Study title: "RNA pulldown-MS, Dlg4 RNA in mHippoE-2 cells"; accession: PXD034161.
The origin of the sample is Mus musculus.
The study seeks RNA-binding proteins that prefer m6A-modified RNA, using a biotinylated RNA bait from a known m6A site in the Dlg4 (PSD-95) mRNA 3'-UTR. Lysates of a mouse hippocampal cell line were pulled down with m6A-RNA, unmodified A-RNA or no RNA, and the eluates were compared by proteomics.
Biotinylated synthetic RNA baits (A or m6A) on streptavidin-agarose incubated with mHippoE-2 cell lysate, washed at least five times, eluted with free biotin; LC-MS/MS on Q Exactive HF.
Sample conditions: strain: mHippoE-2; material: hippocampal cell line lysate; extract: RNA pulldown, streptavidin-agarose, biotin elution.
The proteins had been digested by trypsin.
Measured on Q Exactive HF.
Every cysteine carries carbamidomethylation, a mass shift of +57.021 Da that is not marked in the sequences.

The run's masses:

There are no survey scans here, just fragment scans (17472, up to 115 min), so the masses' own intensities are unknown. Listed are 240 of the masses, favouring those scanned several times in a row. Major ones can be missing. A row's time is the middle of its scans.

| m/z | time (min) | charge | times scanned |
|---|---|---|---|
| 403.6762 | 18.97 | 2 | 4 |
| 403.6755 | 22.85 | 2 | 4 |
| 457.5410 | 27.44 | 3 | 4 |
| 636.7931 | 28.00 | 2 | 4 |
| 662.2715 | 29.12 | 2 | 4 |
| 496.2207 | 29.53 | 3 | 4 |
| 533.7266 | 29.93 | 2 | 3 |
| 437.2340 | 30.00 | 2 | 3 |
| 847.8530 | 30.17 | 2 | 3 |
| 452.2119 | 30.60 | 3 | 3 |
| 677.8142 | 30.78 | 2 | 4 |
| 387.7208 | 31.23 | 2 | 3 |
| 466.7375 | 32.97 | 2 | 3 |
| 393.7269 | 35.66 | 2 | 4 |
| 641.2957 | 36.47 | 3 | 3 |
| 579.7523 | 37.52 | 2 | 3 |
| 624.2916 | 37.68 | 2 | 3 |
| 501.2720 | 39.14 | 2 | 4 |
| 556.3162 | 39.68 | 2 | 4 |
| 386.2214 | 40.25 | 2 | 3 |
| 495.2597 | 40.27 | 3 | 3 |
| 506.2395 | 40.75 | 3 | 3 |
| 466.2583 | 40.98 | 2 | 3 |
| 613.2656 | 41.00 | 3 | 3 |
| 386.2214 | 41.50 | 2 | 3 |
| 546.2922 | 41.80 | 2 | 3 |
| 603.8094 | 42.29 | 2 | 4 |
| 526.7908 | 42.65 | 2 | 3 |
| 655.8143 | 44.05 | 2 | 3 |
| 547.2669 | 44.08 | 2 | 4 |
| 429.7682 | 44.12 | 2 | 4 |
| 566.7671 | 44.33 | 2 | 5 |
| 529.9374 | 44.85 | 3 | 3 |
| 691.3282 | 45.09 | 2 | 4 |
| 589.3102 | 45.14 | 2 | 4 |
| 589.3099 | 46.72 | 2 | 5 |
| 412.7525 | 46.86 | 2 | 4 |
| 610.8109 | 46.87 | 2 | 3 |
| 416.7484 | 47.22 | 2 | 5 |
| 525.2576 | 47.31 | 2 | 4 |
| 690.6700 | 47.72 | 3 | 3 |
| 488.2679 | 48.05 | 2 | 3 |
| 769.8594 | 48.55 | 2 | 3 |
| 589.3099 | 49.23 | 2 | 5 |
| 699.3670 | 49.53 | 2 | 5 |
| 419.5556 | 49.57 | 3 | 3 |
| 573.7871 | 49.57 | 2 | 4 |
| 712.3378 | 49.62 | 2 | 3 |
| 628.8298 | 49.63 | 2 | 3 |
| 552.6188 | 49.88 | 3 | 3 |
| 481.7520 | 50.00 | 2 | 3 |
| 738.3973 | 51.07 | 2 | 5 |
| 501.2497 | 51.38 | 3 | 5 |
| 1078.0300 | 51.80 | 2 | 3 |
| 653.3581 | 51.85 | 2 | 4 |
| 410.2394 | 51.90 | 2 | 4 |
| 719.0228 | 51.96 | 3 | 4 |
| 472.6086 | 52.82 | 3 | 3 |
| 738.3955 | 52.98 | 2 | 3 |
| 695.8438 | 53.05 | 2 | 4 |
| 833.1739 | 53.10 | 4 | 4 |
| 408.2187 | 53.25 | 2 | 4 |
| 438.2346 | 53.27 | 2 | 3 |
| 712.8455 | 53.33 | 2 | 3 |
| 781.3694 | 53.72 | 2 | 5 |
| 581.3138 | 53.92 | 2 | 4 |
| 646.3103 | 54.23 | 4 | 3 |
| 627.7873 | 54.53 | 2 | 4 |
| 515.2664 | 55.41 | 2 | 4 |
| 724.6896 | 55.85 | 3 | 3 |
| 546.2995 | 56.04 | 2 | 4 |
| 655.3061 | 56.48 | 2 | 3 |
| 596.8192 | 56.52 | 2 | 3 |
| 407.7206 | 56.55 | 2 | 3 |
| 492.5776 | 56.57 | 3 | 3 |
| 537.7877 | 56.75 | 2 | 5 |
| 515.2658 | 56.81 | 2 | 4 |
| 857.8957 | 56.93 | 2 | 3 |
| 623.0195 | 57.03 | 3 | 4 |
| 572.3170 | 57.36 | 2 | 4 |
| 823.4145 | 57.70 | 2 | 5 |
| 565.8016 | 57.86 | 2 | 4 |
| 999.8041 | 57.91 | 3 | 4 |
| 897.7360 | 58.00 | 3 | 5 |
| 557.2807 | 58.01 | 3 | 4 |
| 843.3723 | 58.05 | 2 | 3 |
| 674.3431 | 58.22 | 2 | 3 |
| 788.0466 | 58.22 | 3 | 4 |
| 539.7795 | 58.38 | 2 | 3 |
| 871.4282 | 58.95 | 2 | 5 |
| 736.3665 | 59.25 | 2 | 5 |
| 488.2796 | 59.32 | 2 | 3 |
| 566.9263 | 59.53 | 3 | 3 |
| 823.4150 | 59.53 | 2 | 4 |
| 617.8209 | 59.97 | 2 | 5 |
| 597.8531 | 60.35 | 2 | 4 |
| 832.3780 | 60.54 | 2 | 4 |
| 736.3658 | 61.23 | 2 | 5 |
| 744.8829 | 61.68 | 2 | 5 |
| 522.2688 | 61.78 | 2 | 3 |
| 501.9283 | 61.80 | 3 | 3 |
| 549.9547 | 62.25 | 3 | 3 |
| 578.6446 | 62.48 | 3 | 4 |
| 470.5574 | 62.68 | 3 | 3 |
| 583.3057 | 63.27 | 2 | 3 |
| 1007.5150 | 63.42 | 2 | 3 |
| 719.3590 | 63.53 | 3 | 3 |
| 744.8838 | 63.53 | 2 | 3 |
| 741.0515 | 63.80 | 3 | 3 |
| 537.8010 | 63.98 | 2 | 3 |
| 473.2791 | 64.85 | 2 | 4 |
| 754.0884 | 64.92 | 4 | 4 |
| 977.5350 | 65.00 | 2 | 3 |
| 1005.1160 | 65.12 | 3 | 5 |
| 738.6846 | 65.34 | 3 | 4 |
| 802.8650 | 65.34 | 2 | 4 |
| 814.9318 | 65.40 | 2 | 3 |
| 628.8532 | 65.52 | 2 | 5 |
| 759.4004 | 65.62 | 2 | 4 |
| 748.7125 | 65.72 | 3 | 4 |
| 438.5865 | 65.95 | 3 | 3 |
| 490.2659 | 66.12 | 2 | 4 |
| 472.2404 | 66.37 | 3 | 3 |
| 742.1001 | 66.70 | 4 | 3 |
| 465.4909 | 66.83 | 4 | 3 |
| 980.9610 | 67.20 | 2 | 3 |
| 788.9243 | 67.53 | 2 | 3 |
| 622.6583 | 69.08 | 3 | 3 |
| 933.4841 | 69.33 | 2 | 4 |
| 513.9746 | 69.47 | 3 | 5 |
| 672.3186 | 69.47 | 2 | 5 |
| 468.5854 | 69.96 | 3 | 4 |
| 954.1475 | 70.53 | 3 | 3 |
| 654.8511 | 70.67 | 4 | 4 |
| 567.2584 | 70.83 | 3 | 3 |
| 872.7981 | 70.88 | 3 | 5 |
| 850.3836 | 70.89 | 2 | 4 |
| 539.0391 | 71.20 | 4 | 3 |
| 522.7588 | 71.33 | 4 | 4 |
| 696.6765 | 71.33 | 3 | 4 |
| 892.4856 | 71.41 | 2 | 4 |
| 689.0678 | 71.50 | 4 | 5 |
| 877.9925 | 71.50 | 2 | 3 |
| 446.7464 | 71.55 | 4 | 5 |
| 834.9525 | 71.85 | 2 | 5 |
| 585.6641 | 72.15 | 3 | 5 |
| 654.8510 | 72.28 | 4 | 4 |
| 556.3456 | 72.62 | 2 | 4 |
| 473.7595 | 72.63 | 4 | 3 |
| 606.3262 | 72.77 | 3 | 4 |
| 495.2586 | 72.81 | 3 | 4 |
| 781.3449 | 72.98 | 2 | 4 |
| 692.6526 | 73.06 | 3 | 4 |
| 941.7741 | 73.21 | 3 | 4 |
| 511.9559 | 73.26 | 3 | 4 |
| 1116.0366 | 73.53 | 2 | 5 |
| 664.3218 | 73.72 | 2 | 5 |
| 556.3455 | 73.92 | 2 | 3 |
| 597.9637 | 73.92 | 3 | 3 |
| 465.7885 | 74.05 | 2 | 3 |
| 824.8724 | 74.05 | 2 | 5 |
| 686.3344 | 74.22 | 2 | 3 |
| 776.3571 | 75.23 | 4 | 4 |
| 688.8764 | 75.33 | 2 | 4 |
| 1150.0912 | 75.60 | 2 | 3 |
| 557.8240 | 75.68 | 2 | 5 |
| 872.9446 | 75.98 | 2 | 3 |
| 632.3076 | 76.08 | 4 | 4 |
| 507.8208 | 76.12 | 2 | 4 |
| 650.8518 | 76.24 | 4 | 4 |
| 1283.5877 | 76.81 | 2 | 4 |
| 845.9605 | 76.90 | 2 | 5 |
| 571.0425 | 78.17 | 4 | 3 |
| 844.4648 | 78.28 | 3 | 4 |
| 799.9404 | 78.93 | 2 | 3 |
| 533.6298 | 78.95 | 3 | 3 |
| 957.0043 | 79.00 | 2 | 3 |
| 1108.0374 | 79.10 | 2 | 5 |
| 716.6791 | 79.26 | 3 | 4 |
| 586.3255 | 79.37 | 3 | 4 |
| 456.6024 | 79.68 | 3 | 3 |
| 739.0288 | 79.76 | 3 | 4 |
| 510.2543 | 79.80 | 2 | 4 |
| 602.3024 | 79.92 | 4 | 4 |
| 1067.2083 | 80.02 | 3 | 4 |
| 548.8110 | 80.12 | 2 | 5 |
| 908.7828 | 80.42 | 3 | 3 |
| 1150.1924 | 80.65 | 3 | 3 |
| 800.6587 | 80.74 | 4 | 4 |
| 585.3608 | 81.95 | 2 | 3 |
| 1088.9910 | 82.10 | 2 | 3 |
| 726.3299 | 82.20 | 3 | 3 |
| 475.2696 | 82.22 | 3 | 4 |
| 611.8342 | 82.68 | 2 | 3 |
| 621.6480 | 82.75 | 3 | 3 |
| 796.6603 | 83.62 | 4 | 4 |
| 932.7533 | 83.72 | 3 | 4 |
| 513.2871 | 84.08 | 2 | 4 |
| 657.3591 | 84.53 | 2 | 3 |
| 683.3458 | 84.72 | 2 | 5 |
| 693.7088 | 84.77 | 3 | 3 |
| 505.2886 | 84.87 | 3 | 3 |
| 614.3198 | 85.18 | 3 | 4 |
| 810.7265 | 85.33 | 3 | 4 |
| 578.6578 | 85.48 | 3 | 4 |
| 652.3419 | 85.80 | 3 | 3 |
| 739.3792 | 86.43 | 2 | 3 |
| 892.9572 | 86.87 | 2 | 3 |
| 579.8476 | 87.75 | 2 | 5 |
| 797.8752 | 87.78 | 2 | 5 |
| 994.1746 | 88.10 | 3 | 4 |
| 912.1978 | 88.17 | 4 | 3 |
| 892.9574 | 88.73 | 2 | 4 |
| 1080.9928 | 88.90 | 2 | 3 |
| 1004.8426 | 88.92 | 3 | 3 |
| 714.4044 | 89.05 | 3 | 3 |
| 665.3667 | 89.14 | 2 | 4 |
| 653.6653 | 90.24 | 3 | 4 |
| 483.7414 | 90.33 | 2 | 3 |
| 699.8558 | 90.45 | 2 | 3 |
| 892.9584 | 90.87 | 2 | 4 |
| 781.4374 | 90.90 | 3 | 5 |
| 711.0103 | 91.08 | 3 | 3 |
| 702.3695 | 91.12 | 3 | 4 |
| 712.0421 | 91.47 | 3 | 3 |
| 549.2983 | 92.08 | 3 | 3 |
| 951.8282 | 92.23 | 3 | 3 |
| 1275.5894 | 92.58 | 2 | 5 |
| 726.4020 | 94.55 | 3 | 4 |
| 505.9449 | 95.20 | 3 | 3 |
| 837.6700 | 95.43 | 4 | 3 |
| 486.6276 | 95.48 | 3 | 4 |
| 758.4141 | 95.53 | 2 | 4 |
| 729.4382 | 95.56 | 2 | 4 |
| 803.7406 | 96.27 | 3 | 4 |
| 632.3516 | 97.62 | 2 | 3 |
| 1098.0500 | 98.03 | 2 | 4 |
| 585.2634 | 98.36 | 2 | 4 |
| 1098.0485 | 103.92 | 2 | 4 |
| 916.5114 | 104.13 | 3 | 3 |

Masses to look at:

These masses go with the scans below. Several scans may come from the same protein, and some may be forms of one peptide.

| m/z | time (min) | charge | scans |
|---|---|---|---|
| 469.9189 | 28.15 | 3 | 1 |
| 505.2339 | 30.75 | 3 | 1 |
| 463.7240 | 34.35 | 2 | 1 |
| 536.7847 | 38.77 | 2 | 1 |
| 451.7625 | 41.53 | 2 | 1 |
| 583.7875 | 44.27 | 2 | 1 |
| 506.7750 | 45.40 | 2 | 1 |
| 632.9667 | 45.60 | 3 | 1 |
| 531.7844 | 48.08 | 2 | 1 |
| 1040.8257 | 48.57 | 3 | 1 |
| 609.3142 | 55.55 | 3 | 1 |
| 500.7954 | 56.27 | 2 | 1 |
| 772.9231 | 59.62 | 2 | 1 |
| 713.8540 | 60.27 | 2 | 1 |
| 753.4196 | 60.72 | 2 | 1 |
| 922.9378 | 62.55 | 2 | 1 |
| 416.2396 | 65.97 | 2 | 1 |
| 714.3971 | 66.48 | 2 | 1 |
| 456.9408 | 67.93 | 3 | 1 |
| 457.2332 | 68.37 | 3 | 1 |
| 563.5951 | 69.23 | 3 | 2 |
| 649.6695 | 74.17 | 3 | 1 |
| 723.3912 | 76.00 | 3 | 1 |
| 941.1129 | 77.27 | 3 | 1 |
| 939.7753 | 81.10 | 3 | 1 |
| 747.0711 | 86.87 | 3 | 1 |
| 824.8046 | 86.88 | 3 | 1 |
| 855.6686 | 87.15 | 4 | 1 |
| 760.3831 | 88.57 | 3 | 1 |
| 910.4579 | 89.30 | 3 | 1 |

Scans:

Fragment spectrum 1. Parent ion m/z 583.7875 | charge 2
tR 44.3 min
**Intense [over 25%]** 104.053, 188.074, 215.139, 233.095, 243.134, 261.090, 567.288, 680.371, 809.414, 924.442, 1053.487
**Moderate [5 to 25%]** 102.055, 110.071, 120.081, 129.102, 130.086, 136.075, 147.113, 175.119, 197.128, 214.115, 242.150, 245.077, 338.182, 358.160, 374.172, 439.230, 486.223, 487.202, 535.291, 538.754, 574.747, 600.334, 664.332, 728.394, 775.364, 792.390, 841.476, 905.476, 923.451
Marked peaks: nothing assigned
Putative peptide: no confident match

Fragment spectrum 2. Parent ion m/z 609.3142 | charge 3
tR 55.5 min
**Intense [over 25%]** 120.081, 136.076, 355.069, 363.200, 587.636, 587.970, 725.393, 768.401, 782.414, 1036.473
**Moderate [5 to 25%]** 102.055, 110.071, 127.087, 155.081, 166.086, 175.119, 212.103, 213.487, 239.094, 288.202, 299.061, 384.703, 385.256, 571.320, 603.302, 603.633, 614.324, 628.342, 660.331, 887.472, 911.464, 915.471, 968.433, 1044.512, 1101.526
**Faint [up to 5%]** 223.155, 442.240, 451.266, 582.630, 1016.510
Marked peaks: imm E 102.055 | imm F 120.081 | internal GP-28 127.087 | internal GP 155.081 | y1 175.119 | internal GPG 212.103 | y2 288.202 | y7^2 363.200 | b8^2 384.703 | y3 385.256 | y5 571.320 | parent-18^3 603.302 | parent-17^3 603.633 | b6 614.324 | y6 628.342 | y7 725.393 | b8 768.401 | y8 782.414 | a9 887.472 | y9 911.464 | b9 915.471 | a10 1016.510 | b10 1044.512 | b11 1101.526
Putative peptide: RGELTGPGFEGPGGEPIR
Confidence: confident, 99%
From: Rho guanine nucleotide exchange factor 17 (Arhgef17, Q80U35)

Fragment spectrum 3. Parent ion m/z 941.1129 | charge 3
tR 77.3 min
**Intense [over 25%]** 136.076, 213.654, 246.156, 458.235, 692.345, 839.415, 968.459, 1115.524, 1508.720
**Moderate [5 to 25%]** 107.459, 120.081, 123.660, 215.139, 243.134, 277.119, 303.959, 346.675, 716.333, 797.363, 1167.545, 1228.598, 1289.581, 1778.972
Marked peaks: imm F 120.081 | imm Y 136.076 | a2 215.139 | b2 243.134 | y2 246.156 | internal FE 277.119 | y6^2 346.675 | y4 458.235 | y6 692.345 | b14^2 797.363 | y7 839.415 | y8 968.459 | y9 1115.524 | b11 1228.598
Putative peptide: LELCATRPEGTDSYIFEFPHPDAR
Confidence: fairly confident, 90%
From: Rho guanine nucleotide exchange factor 17 (Arhgef17, Q80U35)

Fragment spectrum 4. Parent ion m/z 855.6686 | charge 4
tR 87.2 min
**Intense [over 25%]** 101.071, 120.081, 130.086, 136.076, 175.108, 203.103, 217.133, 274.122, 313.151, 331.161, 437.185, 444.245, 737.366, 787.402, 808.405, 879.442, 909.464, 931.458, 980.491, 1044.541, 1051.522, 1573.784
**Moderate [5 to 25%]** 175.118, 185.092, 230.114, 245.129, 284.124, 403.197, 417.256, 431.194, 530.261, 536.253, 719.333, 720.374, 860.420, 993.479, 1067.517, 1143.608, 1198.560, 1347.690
Marked peaks: imm Q 101.071 | imm F 120.081 | a2 175.108 | y1 175.118 | b2-18 185.092 | b2 203.103 | internal PF-28 217.133 | internal TQ 230.114 | internal PF 245.129 | internal PEG 284.124 | b3-18 313.151 | b3 331.161 | y3 417.256 | internal M[Oxidation]SVP 431.194 | b4 444.245 | internal PEGFV 530.261 | y14^2 787.402 | y7 860.420 | y16^2 909.464 | y8 931.458 | y9 1044.541 | y19-17^2 1067.517 | y10 1143.608 | y12 1347.690 | y14 1573.784
Putative peptide: TTQLIEM[Oxidation]LHADM[Oxidation]SVPFPEGFVIANDVDNKR
Confidence: fairly confident, 90%
From: RNA cytosine C(5)-methyltransferase NSUN2 (Nsun2, Q1HFZ0)
Another precursor seems to contribute: LCYVALDFEQEM[Oxidation]ATAASSSSLEK (3+, m/z 856.06): b2 274.122 | b3 437.185 | b4 536.253 | b6 720.374 | y7 737.366 | y8 808.405 | y9 879.442 | y10 980.491 | y11 1051.522 | y12 1198.560

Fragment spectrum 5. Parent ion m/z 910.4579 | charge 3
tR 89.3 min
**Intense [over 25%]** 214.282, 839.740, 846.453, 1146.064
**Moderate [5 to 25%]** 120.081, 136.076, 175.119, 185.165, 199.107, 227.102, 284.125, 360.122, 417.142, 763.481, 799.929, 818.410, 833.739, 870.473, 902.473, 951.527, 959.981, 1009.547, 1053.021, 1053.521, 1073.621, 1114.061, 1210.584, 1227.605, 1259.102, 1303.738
Marked peaks: imm F 120.081 | y1 175.119 | a2 185.165 | internal PEG 284.125 | y21^3 839.740 | y15-64^2 870.473 | y15^2 902.473 | y16^2 959.981 | y17^2 1053.021 | y17^2 isotope 1053.521 | y19-64^2 1114.061 | y19^2 1146.064 | y20^2 1210.584 | y21^2 1259.102
Putative peptide: IVPEGEWDQFM[Oxidation]ESLREPLPATLR
Confidence: fairly confident, 90%
From: RNA cytosine C(5)-methyltransferase NSUN2 (Nsun2, Q1HFZ0)

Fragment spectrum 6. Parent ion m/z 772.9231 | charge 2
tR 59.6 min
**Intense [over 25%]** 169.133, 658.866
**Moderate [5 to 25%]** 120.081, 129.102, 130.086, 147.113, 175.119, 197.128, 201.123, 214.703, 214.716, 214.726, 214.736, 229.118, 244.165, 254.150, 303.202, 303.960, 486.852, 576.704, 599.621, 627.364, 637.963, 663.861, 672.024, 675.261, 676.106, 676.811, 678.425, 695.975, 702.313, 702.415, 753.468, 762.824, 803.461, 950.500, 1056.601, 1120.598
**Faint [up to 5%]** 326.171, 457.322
Marked peaks: y1-18 129.102 | y1-17 130.086 | y1 147.113 | internal PV-28 169.133 | internal PV 197.128 | a2 201.123 | b2 229.118 | internal PVG 254.150 | y3 303.202 | b3 326.171 | y14^2 658.866 | y8 702.415 | y9 803.461 | y10 950.500 | y12-64 1056.601 | y12 1120.598
Putative peptide: VEPVGLM[Oxidation]TGSGVVGVK
Confidence: confident, 99%
From: Multifunctional protein CAD (Cad, B2RQC6)

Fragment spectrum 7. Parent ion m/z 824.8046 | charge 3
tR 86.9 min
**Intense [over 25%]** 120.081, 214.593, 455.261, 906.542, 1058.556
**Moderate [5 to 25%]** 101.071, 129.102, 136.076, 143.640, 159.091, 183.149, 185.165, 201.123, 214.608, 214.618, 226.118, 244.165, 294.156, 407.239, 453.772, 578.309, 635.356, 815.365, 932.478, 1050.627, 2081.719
Marked peaks: imm Q 101.071 | y1-18 129.102 | internal IS 201.123 | internal PQ 226.118 | y2 244.165 | b3 294.156 | b4 407.239 | y8^2 453.772 | y4 455.261 | b12^2 578.309 | y8 906.542 | b11 1058.556
Putative peptide: GHVLPISPAGEPLAQVPQLLPNPK
Confidence: fairly confident, 90%
From: Coiled-coil domain-containing protein 181 (Ccdc181, Q80ZU5)

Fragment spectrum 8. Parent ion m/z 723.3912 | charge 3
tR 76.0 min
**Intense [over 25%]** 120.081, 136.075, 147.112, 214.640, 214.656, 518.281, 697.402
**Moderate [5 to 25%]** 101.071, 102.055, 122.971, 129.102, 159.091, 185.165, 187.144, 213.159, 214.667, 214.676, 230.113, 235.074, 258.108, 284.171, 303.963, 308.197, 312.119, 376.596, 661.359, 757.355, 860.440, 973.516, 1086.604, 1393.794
Marked peaks: a1 101.071 | imm E 102.055 | y1-18 129.102 | y1 147.112 | a2 230.113 | internal SM[Oxidation] 235.074 | b2 258.108 | y2 284.171 | internal IPP 308.197 | b3-17 312.119 | y4 518.281 | y12^2 697.402 | b7-18 757.355 | y7 860.440 | y8 973.516 | y9 1086.604 | y12 1393.794
Putative peptide: QEAVSM[Oxidation]IPPLLLNVEPHHK
Confidence: fairly confident, 90%
From: RNA cytosine C(5)-methyltransferase NSUN2 (Nsun2, Q1HFZ0)

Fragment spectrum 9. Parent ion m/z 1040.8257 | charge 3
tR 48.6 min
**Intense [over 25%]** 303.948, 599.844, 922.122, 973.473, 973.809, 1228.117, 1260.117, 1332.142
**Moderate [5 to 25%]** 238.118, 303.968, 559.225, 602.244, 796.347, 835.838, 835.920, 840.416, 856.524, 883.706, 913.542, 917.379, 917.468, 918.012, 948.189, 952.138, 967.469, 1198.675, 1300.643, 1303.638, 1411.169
Marked peaks: y11^2 599.844 | b7 602.244 | y8 913.542 | y28^3 973.473 | y28^3 isotope 973.809 | y11 1198.675 | y23-64^2 1228.117 | y23^2 1260.117 | y24^2 1303.638 | y25^2 1332.142 | y27^2 1411.169
Putative peptide: DSPSAGSPM[Oxidation]EQSESTLSQSPTSPTTRPTLK
Confidence: tentative, 60%
From: Rho guanine nucleotide exchange factor 17 (Arhgef17, Q80U35), if the peptide is right

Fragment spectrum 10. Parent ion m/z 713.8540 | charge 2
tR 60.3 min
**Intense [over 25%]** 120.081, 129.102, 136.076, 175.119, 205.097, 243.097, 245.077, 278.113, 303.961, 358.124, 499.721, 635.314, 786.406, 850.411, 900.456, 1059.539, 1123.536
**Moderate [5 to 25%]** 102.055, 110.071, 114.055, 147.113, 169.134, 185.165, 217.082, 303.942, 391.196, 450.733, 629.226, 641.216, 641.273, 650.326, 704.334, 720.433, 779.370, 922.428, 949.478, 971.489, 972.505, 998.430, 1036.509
Marked peaks: imm E 102.055 | imm F 120.081 | y1 175.119 | b2 205.097 | b4 391.196 | y6 650.326 | y7 779.370 | y8-64 786.406 | y8 850.411 | y9 949.478 | y10-64 972.505 | y10 1036.509 | y11-64 1059.539 | y11 1123.536
Putative peptide: FGVSSVAEAM[Oxidation]SLGR
Confidence: confident, 99%
From: DNA polymerase delta catalytic subunit (Pold1, P52431)

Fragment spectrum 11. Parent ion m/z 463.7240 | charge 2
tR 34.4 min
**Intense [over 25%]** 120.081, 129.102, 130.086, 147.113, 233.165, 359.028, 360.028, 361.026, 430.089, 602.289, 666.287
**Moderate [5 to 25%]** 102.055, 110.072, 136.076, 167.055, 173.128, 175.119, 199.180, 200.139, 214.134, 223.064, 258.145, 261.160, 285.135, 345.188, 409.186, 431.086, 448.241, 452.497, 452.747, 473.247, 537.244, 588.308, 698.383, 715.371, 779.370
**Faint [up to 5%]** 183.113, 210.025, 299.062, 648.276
Marked peaks: imm E 102.055 | imm F 120.081 | y1 175.119 | a2 233.165 | b2 261.160 | y3-64 345.188 | y3 409.186 | y4-64 473.247 | y4 537.244 | y5-64 602.289 | y5-18 648.276 | y5 666.287 | y6-64 715.371 | y6 779.370
Putative peptide: FLEQSM[Oxidation]R
Confidence: confident, 99%
From: Rho guanine nucleotide exchange factor 17 (Arhgef17, Q80U35)

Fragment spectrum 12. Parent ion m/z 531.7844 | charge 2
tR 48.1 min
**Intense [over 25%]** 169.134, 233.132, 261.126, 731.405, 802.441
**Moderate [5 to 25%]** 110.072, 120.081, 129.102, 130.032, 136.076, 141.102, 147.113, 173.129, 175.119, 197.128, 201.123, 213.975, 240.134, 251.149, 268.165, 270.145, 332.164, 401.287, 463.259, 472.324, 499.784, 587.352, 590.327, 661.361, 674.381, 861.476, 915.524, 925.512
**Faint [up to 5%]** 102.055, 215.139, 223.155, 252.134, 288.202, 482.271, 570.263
Marked peaks: y1 175.119 | b2-64 197.128 | a2 233.132 | b2 261.126 | b3-64 268.165 | y2 288.202 | b3 332.164 | y3 401.287 | y4 472.324 | parent-64^2 499.784 | y5 587.352 | y6 674.381 | y7 731.405 | y8 802.441 | y9 915.524
Putative peptide: M[Oxidation]LAGSDAIIR
Confidence: confident, 99%
From: Rho guanine nucleotide exchange factor 17 (Arhgef17, Q80U35)

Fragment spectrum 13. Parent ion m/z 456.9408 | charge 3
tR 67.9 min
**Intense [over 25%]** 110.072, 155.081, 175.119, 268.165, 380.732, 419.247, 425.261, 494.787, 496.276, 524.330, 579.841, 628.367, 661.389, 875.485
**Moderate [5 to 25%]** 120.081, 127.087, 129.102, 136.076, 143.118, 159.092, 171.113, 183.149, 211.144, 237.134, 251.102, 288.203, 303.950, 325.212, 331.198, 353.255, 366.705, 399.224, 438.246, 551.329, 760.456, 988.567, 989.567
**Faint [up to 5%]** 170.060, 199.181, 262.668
Marked peaks: imm H 110.072 | internal PG-28 127.087 | internal GL-28 143.118 | internal PG 155.081 | internal GL 171.113 | y1 175.119 | a2 183.149 | b2 211.144 | internal VH 237.134 | y4^2 262.668 | b3 268.165 | y2 288.203 | y5^2 331.198 | y6^2 380.732 | internal GLID 399.224 | y11^3 419.247 | y3 425.261 | y7^2 438.246 | y8^2 494.787 | internal PGLID 496.276 | y4 524.330 | y9^2 551.329 | y10^2 579.841 | y11^2 628.367 | y5 661.389 | y6 760.456 | y7 875.485 | y8 988.567 | y8 isotope 989.567
Putative peptide: LPGLIDVHVHLR
Confidence: confident, 99%
From: Multifunctional protein CAD (Cad, B2RQC6)

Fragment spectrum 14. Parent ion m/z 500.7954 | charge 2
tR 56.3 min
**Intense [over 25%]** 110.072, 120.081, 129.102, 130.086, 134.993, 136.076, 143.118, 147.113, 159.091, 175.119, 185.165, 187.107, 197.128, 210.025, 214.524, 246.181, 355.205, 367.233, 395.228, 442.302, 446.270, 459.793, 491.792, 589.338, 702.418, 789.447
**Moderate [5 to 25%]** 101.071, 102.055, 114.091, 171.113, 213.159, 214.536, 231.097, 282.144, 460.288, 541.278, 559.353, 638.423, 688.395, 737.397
Marked peaks: a1 101.071 | y1-18 129.102 | y1-17 130.086 | y1 147.113 | y2 246.181 | b3-17 282.144 | b4-17 395.228 | y4 442.302 | parent-18^2 491.792 | b5-18 541.278 | y5 589.338 | y6-64 638.423 | y6 702.418 | b7-18 737.397
Putative peptide: QGLLM[Oxidation]PVVK
Confidence: confident, 99%
From: DNA polymerase delta catalytic subunit (Pold1, P52431)

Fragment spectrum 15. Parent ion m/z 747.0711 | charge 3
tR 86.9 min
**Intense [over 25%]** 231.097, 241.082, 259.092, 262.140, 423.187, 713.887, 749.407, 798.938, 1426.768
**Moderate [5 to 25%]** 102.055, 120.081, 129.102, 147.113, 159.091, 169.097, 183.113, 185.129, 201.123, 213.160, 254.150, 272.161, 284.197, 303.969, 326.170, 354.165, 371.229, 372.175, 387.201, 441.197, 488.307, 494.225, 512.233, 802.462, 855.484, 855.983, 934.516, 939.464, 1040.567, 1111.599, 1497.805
Marked peaks: a1 102.055 | imm F 120.081 | y1-18 129.102 | y1 147.113 | internal AP 169.097 | internal LS-18 183.113 | internal AL 185.129 | internal LS 201.123 | internal LV 213.160 | a2 231.097 | b2-18 241.082 | internal LSA-18 254.150 | b2 259.092 | y2 262.140 | internal LSA 272.161 | internal ALV 284.197 | b3-18 354.165 | internal SALV 371.229 | b3 372.175 | internal APAF 387.201 | b4-18 441.197 | y4 488.307 | b5-18 512.233 | y13^2 713.887 | y14^2 749.407 | y15^2 798.938 | y7 802.462 | y16^2 855.484 | y16^2 isotope 855.983 | y18^2 934.516 | y9 1040.567 | y10 1111.599 | y13 1426.768 | y14 1497.805
Putative peptide: EELSALVAPAFAHTSQVLIDK
Confidence: confident, 99%
From: Multifunctional protein CAD (Cad, B2RQC6)

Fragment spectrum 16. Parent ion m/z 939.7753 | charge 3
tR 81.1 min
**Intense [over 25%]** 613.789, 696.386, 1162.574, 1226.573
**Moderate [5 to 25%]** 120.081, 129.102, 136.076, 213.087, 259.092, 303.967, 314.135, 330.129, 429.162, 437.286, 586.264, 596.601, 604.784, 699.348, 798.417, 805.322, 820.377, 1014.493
Marked peaks: imm F 120.081 | imm Y 136.076 | internal PD 213.087 | internal EE 259.092 | internal PDT 314.135 | internal EEA 330.129 | internal PDTD 429.162 | y4 586.264 | y10-18^2 604.784 | y10^2 613.789 | y5 699.348 | y6 798.417 | b7 820.377 | y8 1014.493 | y10-64 1162.574 | y10 1226.573
Putative peptide: GTKQEEFESIEEALPDTDVLYM[Oxidation]TR
Confidence: fairly confident, 90%
From: Multifunctional protein CAD (Cad, B2RQC6)

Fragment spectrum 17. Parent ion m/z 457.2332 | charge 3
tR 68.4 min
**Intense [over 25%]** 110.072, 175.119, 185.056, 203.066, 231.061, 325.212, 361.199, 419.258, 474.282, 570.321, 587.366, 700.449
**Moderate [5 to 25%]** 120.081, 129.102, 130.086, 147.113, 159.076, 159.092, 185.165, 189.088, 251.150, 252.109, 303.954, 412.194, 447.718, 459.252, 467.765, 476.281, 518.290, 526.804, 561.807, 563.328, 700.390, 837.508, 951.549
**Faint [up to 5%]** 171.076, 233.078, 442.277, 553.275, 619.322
Marked peaks: imm H 110.072 | imm W 159.092 | internal ST-18 171.076 | y1 175.119 | internal ST 189.088 | a2 203.066 | b2 231.061 | internal HL 251.150 | internal NH 252.109 | y2 361.199 | y6^2 419.258 | y7-17^2 467.765 | y3 474.282 | y7^2 476.281 | y8-17^2 518.290 | y8^2 526.804 | y9-17^2 561.807 | y9^2 570.321 | y4 587.366 | y10-17^2 619.322 | y5 700.449 | y6 837.508 | y7 951.549
Putative peptide: DDSTNHLLLWR
Confidence: confident, 99%
From: Rho guanine nucleotide exchange factor 17 (Arhgef17, Q80U35)

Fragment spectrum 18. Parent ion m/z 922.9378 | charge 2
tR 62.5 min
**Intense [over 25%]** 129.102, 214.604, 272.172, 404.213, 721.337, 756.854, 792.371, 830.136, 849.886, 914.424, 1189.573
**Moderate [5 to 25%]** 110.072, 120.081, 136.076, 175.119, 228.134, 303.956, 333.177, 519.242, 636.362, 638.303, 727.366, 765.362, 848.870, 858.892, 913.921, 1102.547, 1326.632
Marked peaks: imm H 110.072 | imm F 120.081 | y1-18 129.102 | imm Y 136.076 | y3 333.177 | y4 404.213 | y5 519.242 | b12^2 721.337 | b13^2 756.854 | b14^2 792.371 | b15^2 849.886 | parent-17^2 914.424 | b9 1102.547 | b10 1189.573 | b11 1326.632
Putative peptide: RGFGFVYFQSHDAADK
Confidence: fairly confident, 90%
From: Heterogeneous nuclear ribonucleoprotein A0 (Hnrnpa0, Q9CX86)

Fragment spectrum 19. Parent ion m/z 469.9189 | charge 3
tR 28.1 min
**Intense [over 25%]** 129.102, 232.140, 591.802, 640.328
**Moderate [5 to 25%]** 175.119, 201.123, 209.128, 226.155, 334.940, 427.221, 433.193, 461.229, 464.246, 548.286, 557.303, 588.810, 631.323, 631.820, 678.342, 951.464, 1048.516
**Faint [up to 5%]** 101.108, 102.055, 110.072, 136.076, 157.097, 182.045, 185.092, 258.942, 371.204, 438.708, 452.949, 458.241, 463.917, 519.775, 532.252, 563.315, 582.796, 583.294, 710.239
Marked peaks: a1 101.108 | b3^2 157.097 | y1 175.119 | internal PS 185.092 | b2-17 209.128 | b2 226.155 | y2 232.140 | y13^3 427.221 | parent-18^3 463.917 | parent-17^3 464.246 | y10^2 519.775 | y11^2 548.286 | y5 557.303 | y12-18^2 582.796 | y12-17^2 583.294 | b12^2 588.810 | y12^2 591.802 | y13-18^2 631.323 | y13-17^2 631.820 | y13^2 640.328
Putative peptide: KPSGGPGNRPLDGR
Confidence: confident, 99%
From: Rho guanine nucleotide exchange factor 17 (Arhgef17, Q80U35)

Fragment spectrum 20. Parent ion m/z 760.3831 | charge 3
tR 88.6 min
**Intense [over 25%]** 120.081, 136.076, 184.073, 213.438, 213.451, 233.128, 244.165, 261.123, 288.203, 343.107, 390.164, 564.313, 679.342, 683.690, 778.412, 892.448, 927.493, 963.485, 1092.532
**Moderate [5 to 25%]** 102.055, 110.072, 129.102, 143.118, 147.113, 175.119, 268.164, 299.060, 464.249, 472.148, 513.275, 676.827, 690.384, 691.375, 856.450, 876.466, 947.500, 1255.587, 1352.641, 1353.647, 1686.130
Marked peaks: imm E 102.055 | imm F 120.081 | imm Y 136.076 | y1 175.119 | internal PY-28 233.128 | internal PY 261.123 | internal PGL 268.164 | y2 288.203 | internal PYE 390.164 | y4 564.313 | y11^2 676.827 | y5 679.342 | b8-18 691.375 | y6 778.412 | b9 856.450 | y7 892.448 | b10 927.493 | y8 963.485 | y9 1092.532 | y10 1255.587 | y11 1352.641 | y11 isotope 1353.647
Putative peptide: VPGLGTPSFAPYEANVDFEIR
Confidence: confident, 99%
From: DNA polymerase delta catalytic subunit (Pold1, P52431)

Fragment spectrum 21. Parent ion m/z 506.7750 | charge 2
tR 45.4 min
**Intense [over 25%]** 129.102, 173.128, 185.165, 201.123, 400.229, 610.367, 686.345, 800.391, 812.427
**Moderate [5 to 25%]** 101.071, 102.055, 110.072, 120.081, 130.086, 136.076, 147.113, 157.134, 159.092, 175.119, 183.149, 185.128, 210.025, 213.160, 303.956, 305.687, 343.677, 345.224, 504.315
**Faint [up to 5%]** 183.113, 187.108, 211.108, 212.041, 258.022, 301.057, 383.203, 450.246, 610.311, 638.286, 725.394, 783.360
Marked peaks: imm Q 101.071 | a2 173.128 | y1 175.119 | b2-18 183.113 | b2 201.123 | y5^2 305.687 | y3-17 383.203 | y3 400.229 | y5 610.367 | y6 725.394 | y7 812.427
Putative peptide: SLSDPIPQR
Confidence: confident, 99%
From: Rho guanine nucleotide exchange factor 17 (Arhgef17, Q80U35)

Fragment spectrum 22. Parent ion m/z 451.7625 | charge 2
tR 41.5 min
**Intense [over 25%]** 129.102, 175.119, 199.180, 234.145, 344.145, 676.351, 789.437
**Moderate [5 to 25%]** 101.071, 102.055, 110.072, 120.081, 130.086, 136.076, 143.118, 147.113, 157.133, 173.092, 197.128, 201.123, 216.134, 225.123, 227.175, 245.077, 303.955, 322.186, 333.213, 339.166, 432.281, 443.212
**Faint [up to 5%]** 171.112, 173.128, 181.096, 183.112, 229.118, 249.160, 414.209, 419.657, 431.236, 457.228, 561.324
Marked peaks: imm E 102.055 | y1-18 129.102 | y1-17 130.086 | y1 147.113 | a2 199.180 | internal ID-28 201.123 | y2-18 216.134 | b2 227.175 | internal ID 229.118 | y2 234.145 | internal DE 245.077 | y3 333.213 | internal DEV 344.145 | y4 432.281 | internal DEVV 443.212 | internal IDEV 457.228 | y5 561.324 | y6 676.351 | y7 789.437
Putative peptide: IIDEVVSK
Confidence: confident, 99%
From: BAG family molecular chaperone regulator 2 (Bag2, Q91YN9)

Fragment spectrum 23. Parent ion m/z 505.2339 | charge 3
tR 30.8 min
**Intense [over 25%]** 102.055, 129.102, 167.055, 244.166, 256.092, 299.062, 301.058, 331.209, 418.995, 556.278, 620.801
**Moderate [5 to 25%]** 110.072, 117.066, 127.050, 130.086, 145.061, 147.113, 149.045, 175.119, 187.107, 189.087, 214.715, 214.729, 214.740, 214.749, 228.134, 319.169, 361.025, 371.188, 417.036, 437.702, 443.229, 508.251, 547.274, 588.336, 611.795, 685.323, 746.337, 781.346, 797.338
Marked peaks: imm E 102.055 | a2 117.066 | b2-18 127.050 | b2 145.061 | y1 175.119 | b3-18 256.092 | y3 331.209 | y8^2 443.229 | y10-18^2 547.274 | y10^2 556.278 | y11-18^2 611.795 | y11^2 620.801 | y12^2 685.323
Putative peptide: GSEEPEGREPDGVR
Confidence: fairly confident, 90%
From: Zinc finger protein 346 (Znf346, Q9R0B7)

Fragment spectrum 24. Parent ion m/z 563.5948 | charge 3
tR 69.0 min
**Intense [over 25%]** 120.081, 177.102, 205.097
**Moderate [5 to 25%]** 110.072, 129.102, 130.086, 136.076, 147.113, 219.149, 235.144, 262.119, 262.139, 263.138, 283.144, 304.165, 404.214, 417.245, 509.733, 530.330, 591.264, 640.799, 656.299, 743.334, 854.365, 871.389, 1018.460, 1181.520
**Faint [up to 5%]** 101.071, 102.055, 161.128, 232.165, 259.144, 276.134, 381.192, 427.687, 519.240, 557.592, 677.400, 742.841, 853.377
Marked peaks: imm Q 101.071 | imm H 110.072 | imm F 120.081 | y1-18 129.102 | y1-17 130.086 | imm Y 136.076 | y1 147.113 | a2 177.102 | b2 205.097 | internal VY-28 235.144 | b3 262.119 | y2 262.139 | internal VY 263.138 | internal FQ 276.134 | internal GFV 304.165 | y4 404.214 | y8-17^2 427.687 | y9^2 509.733 | y5 519.240 | parent-18^3 557.592 | y10^2 591.264 | y11^2 640.799 | y6 656.299 | y13^2 742.841 | y7 743.334 | y8-18 853.377 | y8-17 854.365 | y8 871.389 | y9 1018.460 | y10 1181.520
Putative peptide: GFGFVYFQSHDAADK
Confidence: confident, 99%
From: Heterogeneous nuclear ribonucleoprotein A0 (Hnrnpa0, Q9CX86)

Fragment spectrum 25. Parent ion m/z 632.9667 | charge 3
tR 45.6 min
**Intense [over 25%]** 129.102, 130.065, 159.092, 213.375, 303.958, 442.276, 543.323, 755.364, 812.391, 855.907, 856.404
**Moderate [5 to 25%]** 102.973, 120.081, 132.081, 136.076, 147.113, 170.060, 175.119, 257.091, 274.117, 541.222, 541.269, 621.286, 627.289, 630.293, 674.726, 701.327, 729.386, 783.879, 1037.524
Marked peaks: imm W 159.092 | y1 175.119 | b2 274.117 | y4 442.276 | y5 543.323 | parent-17^3 627.289 | y7 729.386 | y14^2 755.364 | y15^2 783.879 | y16^2 812.391 | y17^2 855.907 | y17^2 isotope 856.404
Putative peptide: WSGGPGPREEDADTPGLR
Confidence: fairly confident, 90%
From: Rho guanine nucleotide exchange factor 17 (Arhgef17, Q80U35)

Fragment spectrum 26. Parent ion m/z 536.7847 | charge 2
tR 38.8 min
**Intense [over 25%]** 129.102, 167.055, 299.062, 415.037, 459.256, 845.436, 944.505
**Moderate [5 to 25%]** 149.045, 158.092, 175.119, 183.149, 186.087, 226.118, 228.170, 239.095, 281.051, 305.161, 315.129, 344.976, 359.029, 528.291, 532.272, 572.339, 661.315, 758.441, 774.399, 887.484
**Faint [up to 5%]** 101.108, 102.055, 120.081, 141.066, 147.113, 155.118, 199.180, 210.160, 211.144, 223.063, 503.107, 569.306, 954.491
Marked peaks: imm K 101.108 | imm E 102.055 | y1-18 129.102 | y1 147.113 | a2 158.092 | b2 186.087 | b3 315.129 | y4 459.256 | y5 572.339 | y7 758.441 | y8 887.484
Putative peptide: NAESVLPQSK
Confidence: fairly confident, 90%
From: Kinesin-like protein (Kif23, A0A1L1SRP4)
Another precursor seems to contribute: KVALEEVER (2+, m/z 536.80): y1 175.119 | b2 228.170 | y4 532.272 | y5 661.315 | y6 774.399 | y7 845.436 | y8 944.505

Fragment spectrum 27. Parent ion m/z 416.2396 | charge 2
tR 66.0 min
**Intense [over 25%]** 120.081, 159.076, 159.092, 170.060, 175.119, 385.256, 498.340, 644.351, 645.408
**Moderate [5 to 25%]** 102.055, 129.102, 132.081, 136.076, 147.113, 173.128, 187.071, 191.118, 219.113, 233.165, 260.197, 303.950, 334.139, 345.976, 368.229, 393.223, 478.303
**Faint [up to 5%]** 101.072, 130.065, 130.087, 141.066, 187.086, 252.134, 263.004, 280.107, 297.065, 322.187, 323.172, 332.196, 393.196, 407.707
Marked peaks: imm F 120.081 | a2 159.076 | y1 175.119 | b2 187.071 | internal AF-28 191.118 | internal AF 219.113 | internal AFL 332.196 | b3 334.139 | y3-17 368.229 | y3 385.256 | y4 498.340 | y5 645.408
Putative peptide: DAFLPLR
Confidence: fairly confident, 95%
From: DNA polymerase delta catalytic subunit (Pold1, P52431)

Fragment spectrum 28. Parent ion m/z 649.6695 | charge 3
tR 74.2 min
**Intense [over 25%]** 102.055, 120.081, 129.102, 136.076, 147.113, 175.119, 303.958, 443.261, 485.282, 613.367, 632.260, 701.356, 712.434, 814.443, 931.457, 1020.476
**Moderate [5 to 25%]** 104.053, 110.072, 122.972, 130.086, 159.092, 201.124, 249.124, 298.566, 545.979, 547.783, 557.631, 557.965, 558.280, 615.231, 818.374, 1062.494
Marked peaks: imm E 102.055 | imm H 110.072 | imm Y 136.076 | y1 175.119 | y5 485.282 | b9-18^2 558.280 | y7 701.356 | y8 814.443 | b8 1020.476
Putative peptide: HVYLTYENLLSEPVGGR
Confidence: fairly confident, 90%
From: Mediator of RNA polymerase II transcription subunit 14 (Med14, A2ABV5)

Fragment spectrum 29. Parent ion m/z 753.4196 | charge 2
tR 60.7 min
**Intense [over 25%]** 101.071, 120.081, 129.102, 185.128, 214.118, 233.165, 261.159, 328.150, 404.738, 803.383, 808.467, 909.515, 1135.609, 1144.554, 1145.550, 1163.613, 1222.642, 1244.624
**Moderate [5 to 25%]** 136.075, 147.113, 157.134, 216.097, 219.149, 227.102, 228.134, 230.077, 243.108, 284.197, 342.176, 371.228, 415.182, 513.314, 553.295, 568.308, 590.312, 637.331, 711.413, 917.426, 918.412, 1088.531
Marked peaks: a2 157.134 | b2 185.128 | b3 284.197 | internal PET 328.150 | b4 371.228 | y8^2 404.738 | internal SPET 415.182 | y5 513.314 | y11^2 568.308 | y7 711.413 | y8 808.467 | y9 909.515 | y11 1135.609 | y12 1222.642
Putative peptide: ALVSPETPPTPGALR
Confidence: confident, 99%
From: Rho guanine nucleotide exchange factor 17 (Arhgef17, Q80U35)

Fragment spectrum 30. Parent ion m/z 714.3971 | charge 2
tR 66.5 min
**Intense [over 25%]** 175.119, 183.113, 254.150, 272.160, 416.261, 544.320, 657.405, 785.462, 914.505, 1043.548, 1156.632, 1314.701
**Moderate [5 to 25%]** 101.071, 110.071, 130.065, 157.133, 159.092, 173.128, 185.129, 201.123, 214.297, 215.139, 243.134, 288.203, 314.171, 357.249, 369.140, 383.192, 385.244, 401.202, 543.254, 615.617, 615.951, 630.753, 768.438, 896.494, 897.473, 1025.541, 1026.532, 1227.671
Marked peaks: nothing assigned
Putative peptide: unknown

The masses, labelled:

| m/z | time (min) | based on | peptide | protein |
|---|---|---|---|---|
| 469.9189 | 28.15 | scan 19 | KPSGGPGNRPLDGR | Arhgef17 |
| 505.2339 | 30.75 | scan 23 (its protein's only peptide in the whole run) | GSEEPEGREPDGVR | Znf346 (rests on one peptide) |
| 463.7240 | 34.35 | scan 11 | FLEQSM[Oxidation]R | Arhgef17 |
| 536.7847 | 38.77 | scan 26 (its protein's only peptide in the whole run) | NAESVLPQSK | Kif23 (rests on one peptide) |
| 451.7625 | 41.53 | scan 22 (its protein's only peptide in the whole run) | IIDEVVSK | Bag2 (rests on one peptide) |
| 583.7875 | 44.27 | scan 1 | unknown | - |
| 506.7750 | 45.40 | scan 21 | SLSDPIPQR | Arhgef17 |
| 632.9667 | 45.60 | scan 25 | WSGGPGPREEDADTPGLR | Arhgef17 |
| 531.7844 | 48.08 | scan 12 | M[Oxidation]LAGSDAIIR | Arhgef17 |
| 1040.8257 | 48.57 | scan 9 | DSPSAGSPM[Oxidation]EQSESTLSQSPTSPTTRPTLK (uncertain) | Arhgef17, if the peptide is right |
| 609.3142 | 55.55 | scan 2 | RGELTGPGFEGPGGEPIR | Arhgef17 |
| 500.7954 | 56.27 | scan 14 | QGLLM[Oxidation]PVVK | Pold1 |
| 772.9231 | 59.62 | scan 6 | VEPVGLM[Oxidation]TGSGVVGVK | Cad |
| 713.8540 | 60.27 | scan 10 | FGVSSVAEAM[Oxidation]SLGR | Pold1 |
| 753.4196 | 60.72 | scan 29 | ALVSPETPPTPGALR | Arhgef17 |
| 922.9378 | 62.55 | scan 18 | RGFGFVYFQSHDAADK | Hnrnpa0 |
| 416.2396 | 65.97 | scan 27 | DAFLPLR | Pold1 |
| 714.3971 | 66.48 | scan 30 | unknown | - |
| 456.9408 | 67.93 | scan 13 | LPGLIDVHVHLR | Cad |
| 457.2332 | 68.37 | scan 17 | DDSTNHLLLWR | Arhgef17 |
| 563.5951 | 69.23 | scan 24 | GFGFVYFQSHDAADK | Hnrnpa0 |
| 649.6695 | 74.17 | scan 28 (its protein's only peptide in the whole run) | HVYLTYENLLSEPVGGR | Med14 (rests on one peptide) |
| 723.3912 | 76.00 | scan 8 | QEAVSM[Oxidation]IPPLLLNVEPHHK | Nsun2 |
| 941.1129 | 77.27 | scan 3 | LELCATRPEGTDSYIFEFPHPDAR | Arhgef17 |
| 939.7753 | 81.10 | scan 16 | GTKQEEFESIEEALPDTDVLYM[Oxidation]TR | Cad |
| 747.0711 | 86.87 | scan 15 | EELSALVAPAFAHTSQVLIDK | Cad |
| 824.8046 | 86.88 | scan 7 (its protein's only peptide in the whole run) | GHVLPISPAGEPLAQVPQLLPNPK | Ccdc181 (rests on one peptide) |
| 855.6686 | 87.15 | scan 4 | TTQLIEM[Oxidation]LHADM[Oxidation]SVPFPEGFVIANDVDNKR | Nsun2 |
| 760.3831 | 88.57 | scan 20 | VPGLGTPSFAPYEANVDFEIR | Pold1 |
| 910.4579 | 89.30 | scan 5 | IVPEGEWDQFM[Oxidation]ESLREPLPATLR | Nsun2 |

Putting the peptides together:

- Scans 2, 3, 11, 12, 17, 19, 21, 25 and 29: 9 peptides of Rho guanine nucleotide exchange factor 17 (Arhgef17, Q80U35). These scans cover residues 22-39, 484-497, 686-700, 726-734, 827-844, 1181-1187, 1429-1452, 1900-1909 and 2046-2056 of its 2057 residues. Scan 9 may belong here too.
- Scans 4, 5 and 8: 3 peptides of RNA cytosine C(5)-methyltransferase NSUN2 (Nsun2, Q1HFZ0). These scans cover residues 57-79, 161-179 and 191-220 of its 757 residues.
- Scans 6, 13, 15 and 16: 4 peptides of Multifunctional protein CAD (Cad, B2RQC6). These scans cover residues 572-592, 1247-1262, 1464-1475 and 2123-2146 of its 2225 residues.
- Scans 10, 14, 20 and 27: 4 peptides of DNA polymerase delta catalytic subunit (Pold1, P52431). These scans cover residues 231-251, 513-519, 564-572 and 761-774 of its 1105 residues.
- Scans 18 and 24: 2 peptides of Heterogeneous nuclear ribonucleoprotein A0 (Hnrnpa0, Q9CX86). These scans cover residues 139-154 of its 305 residues.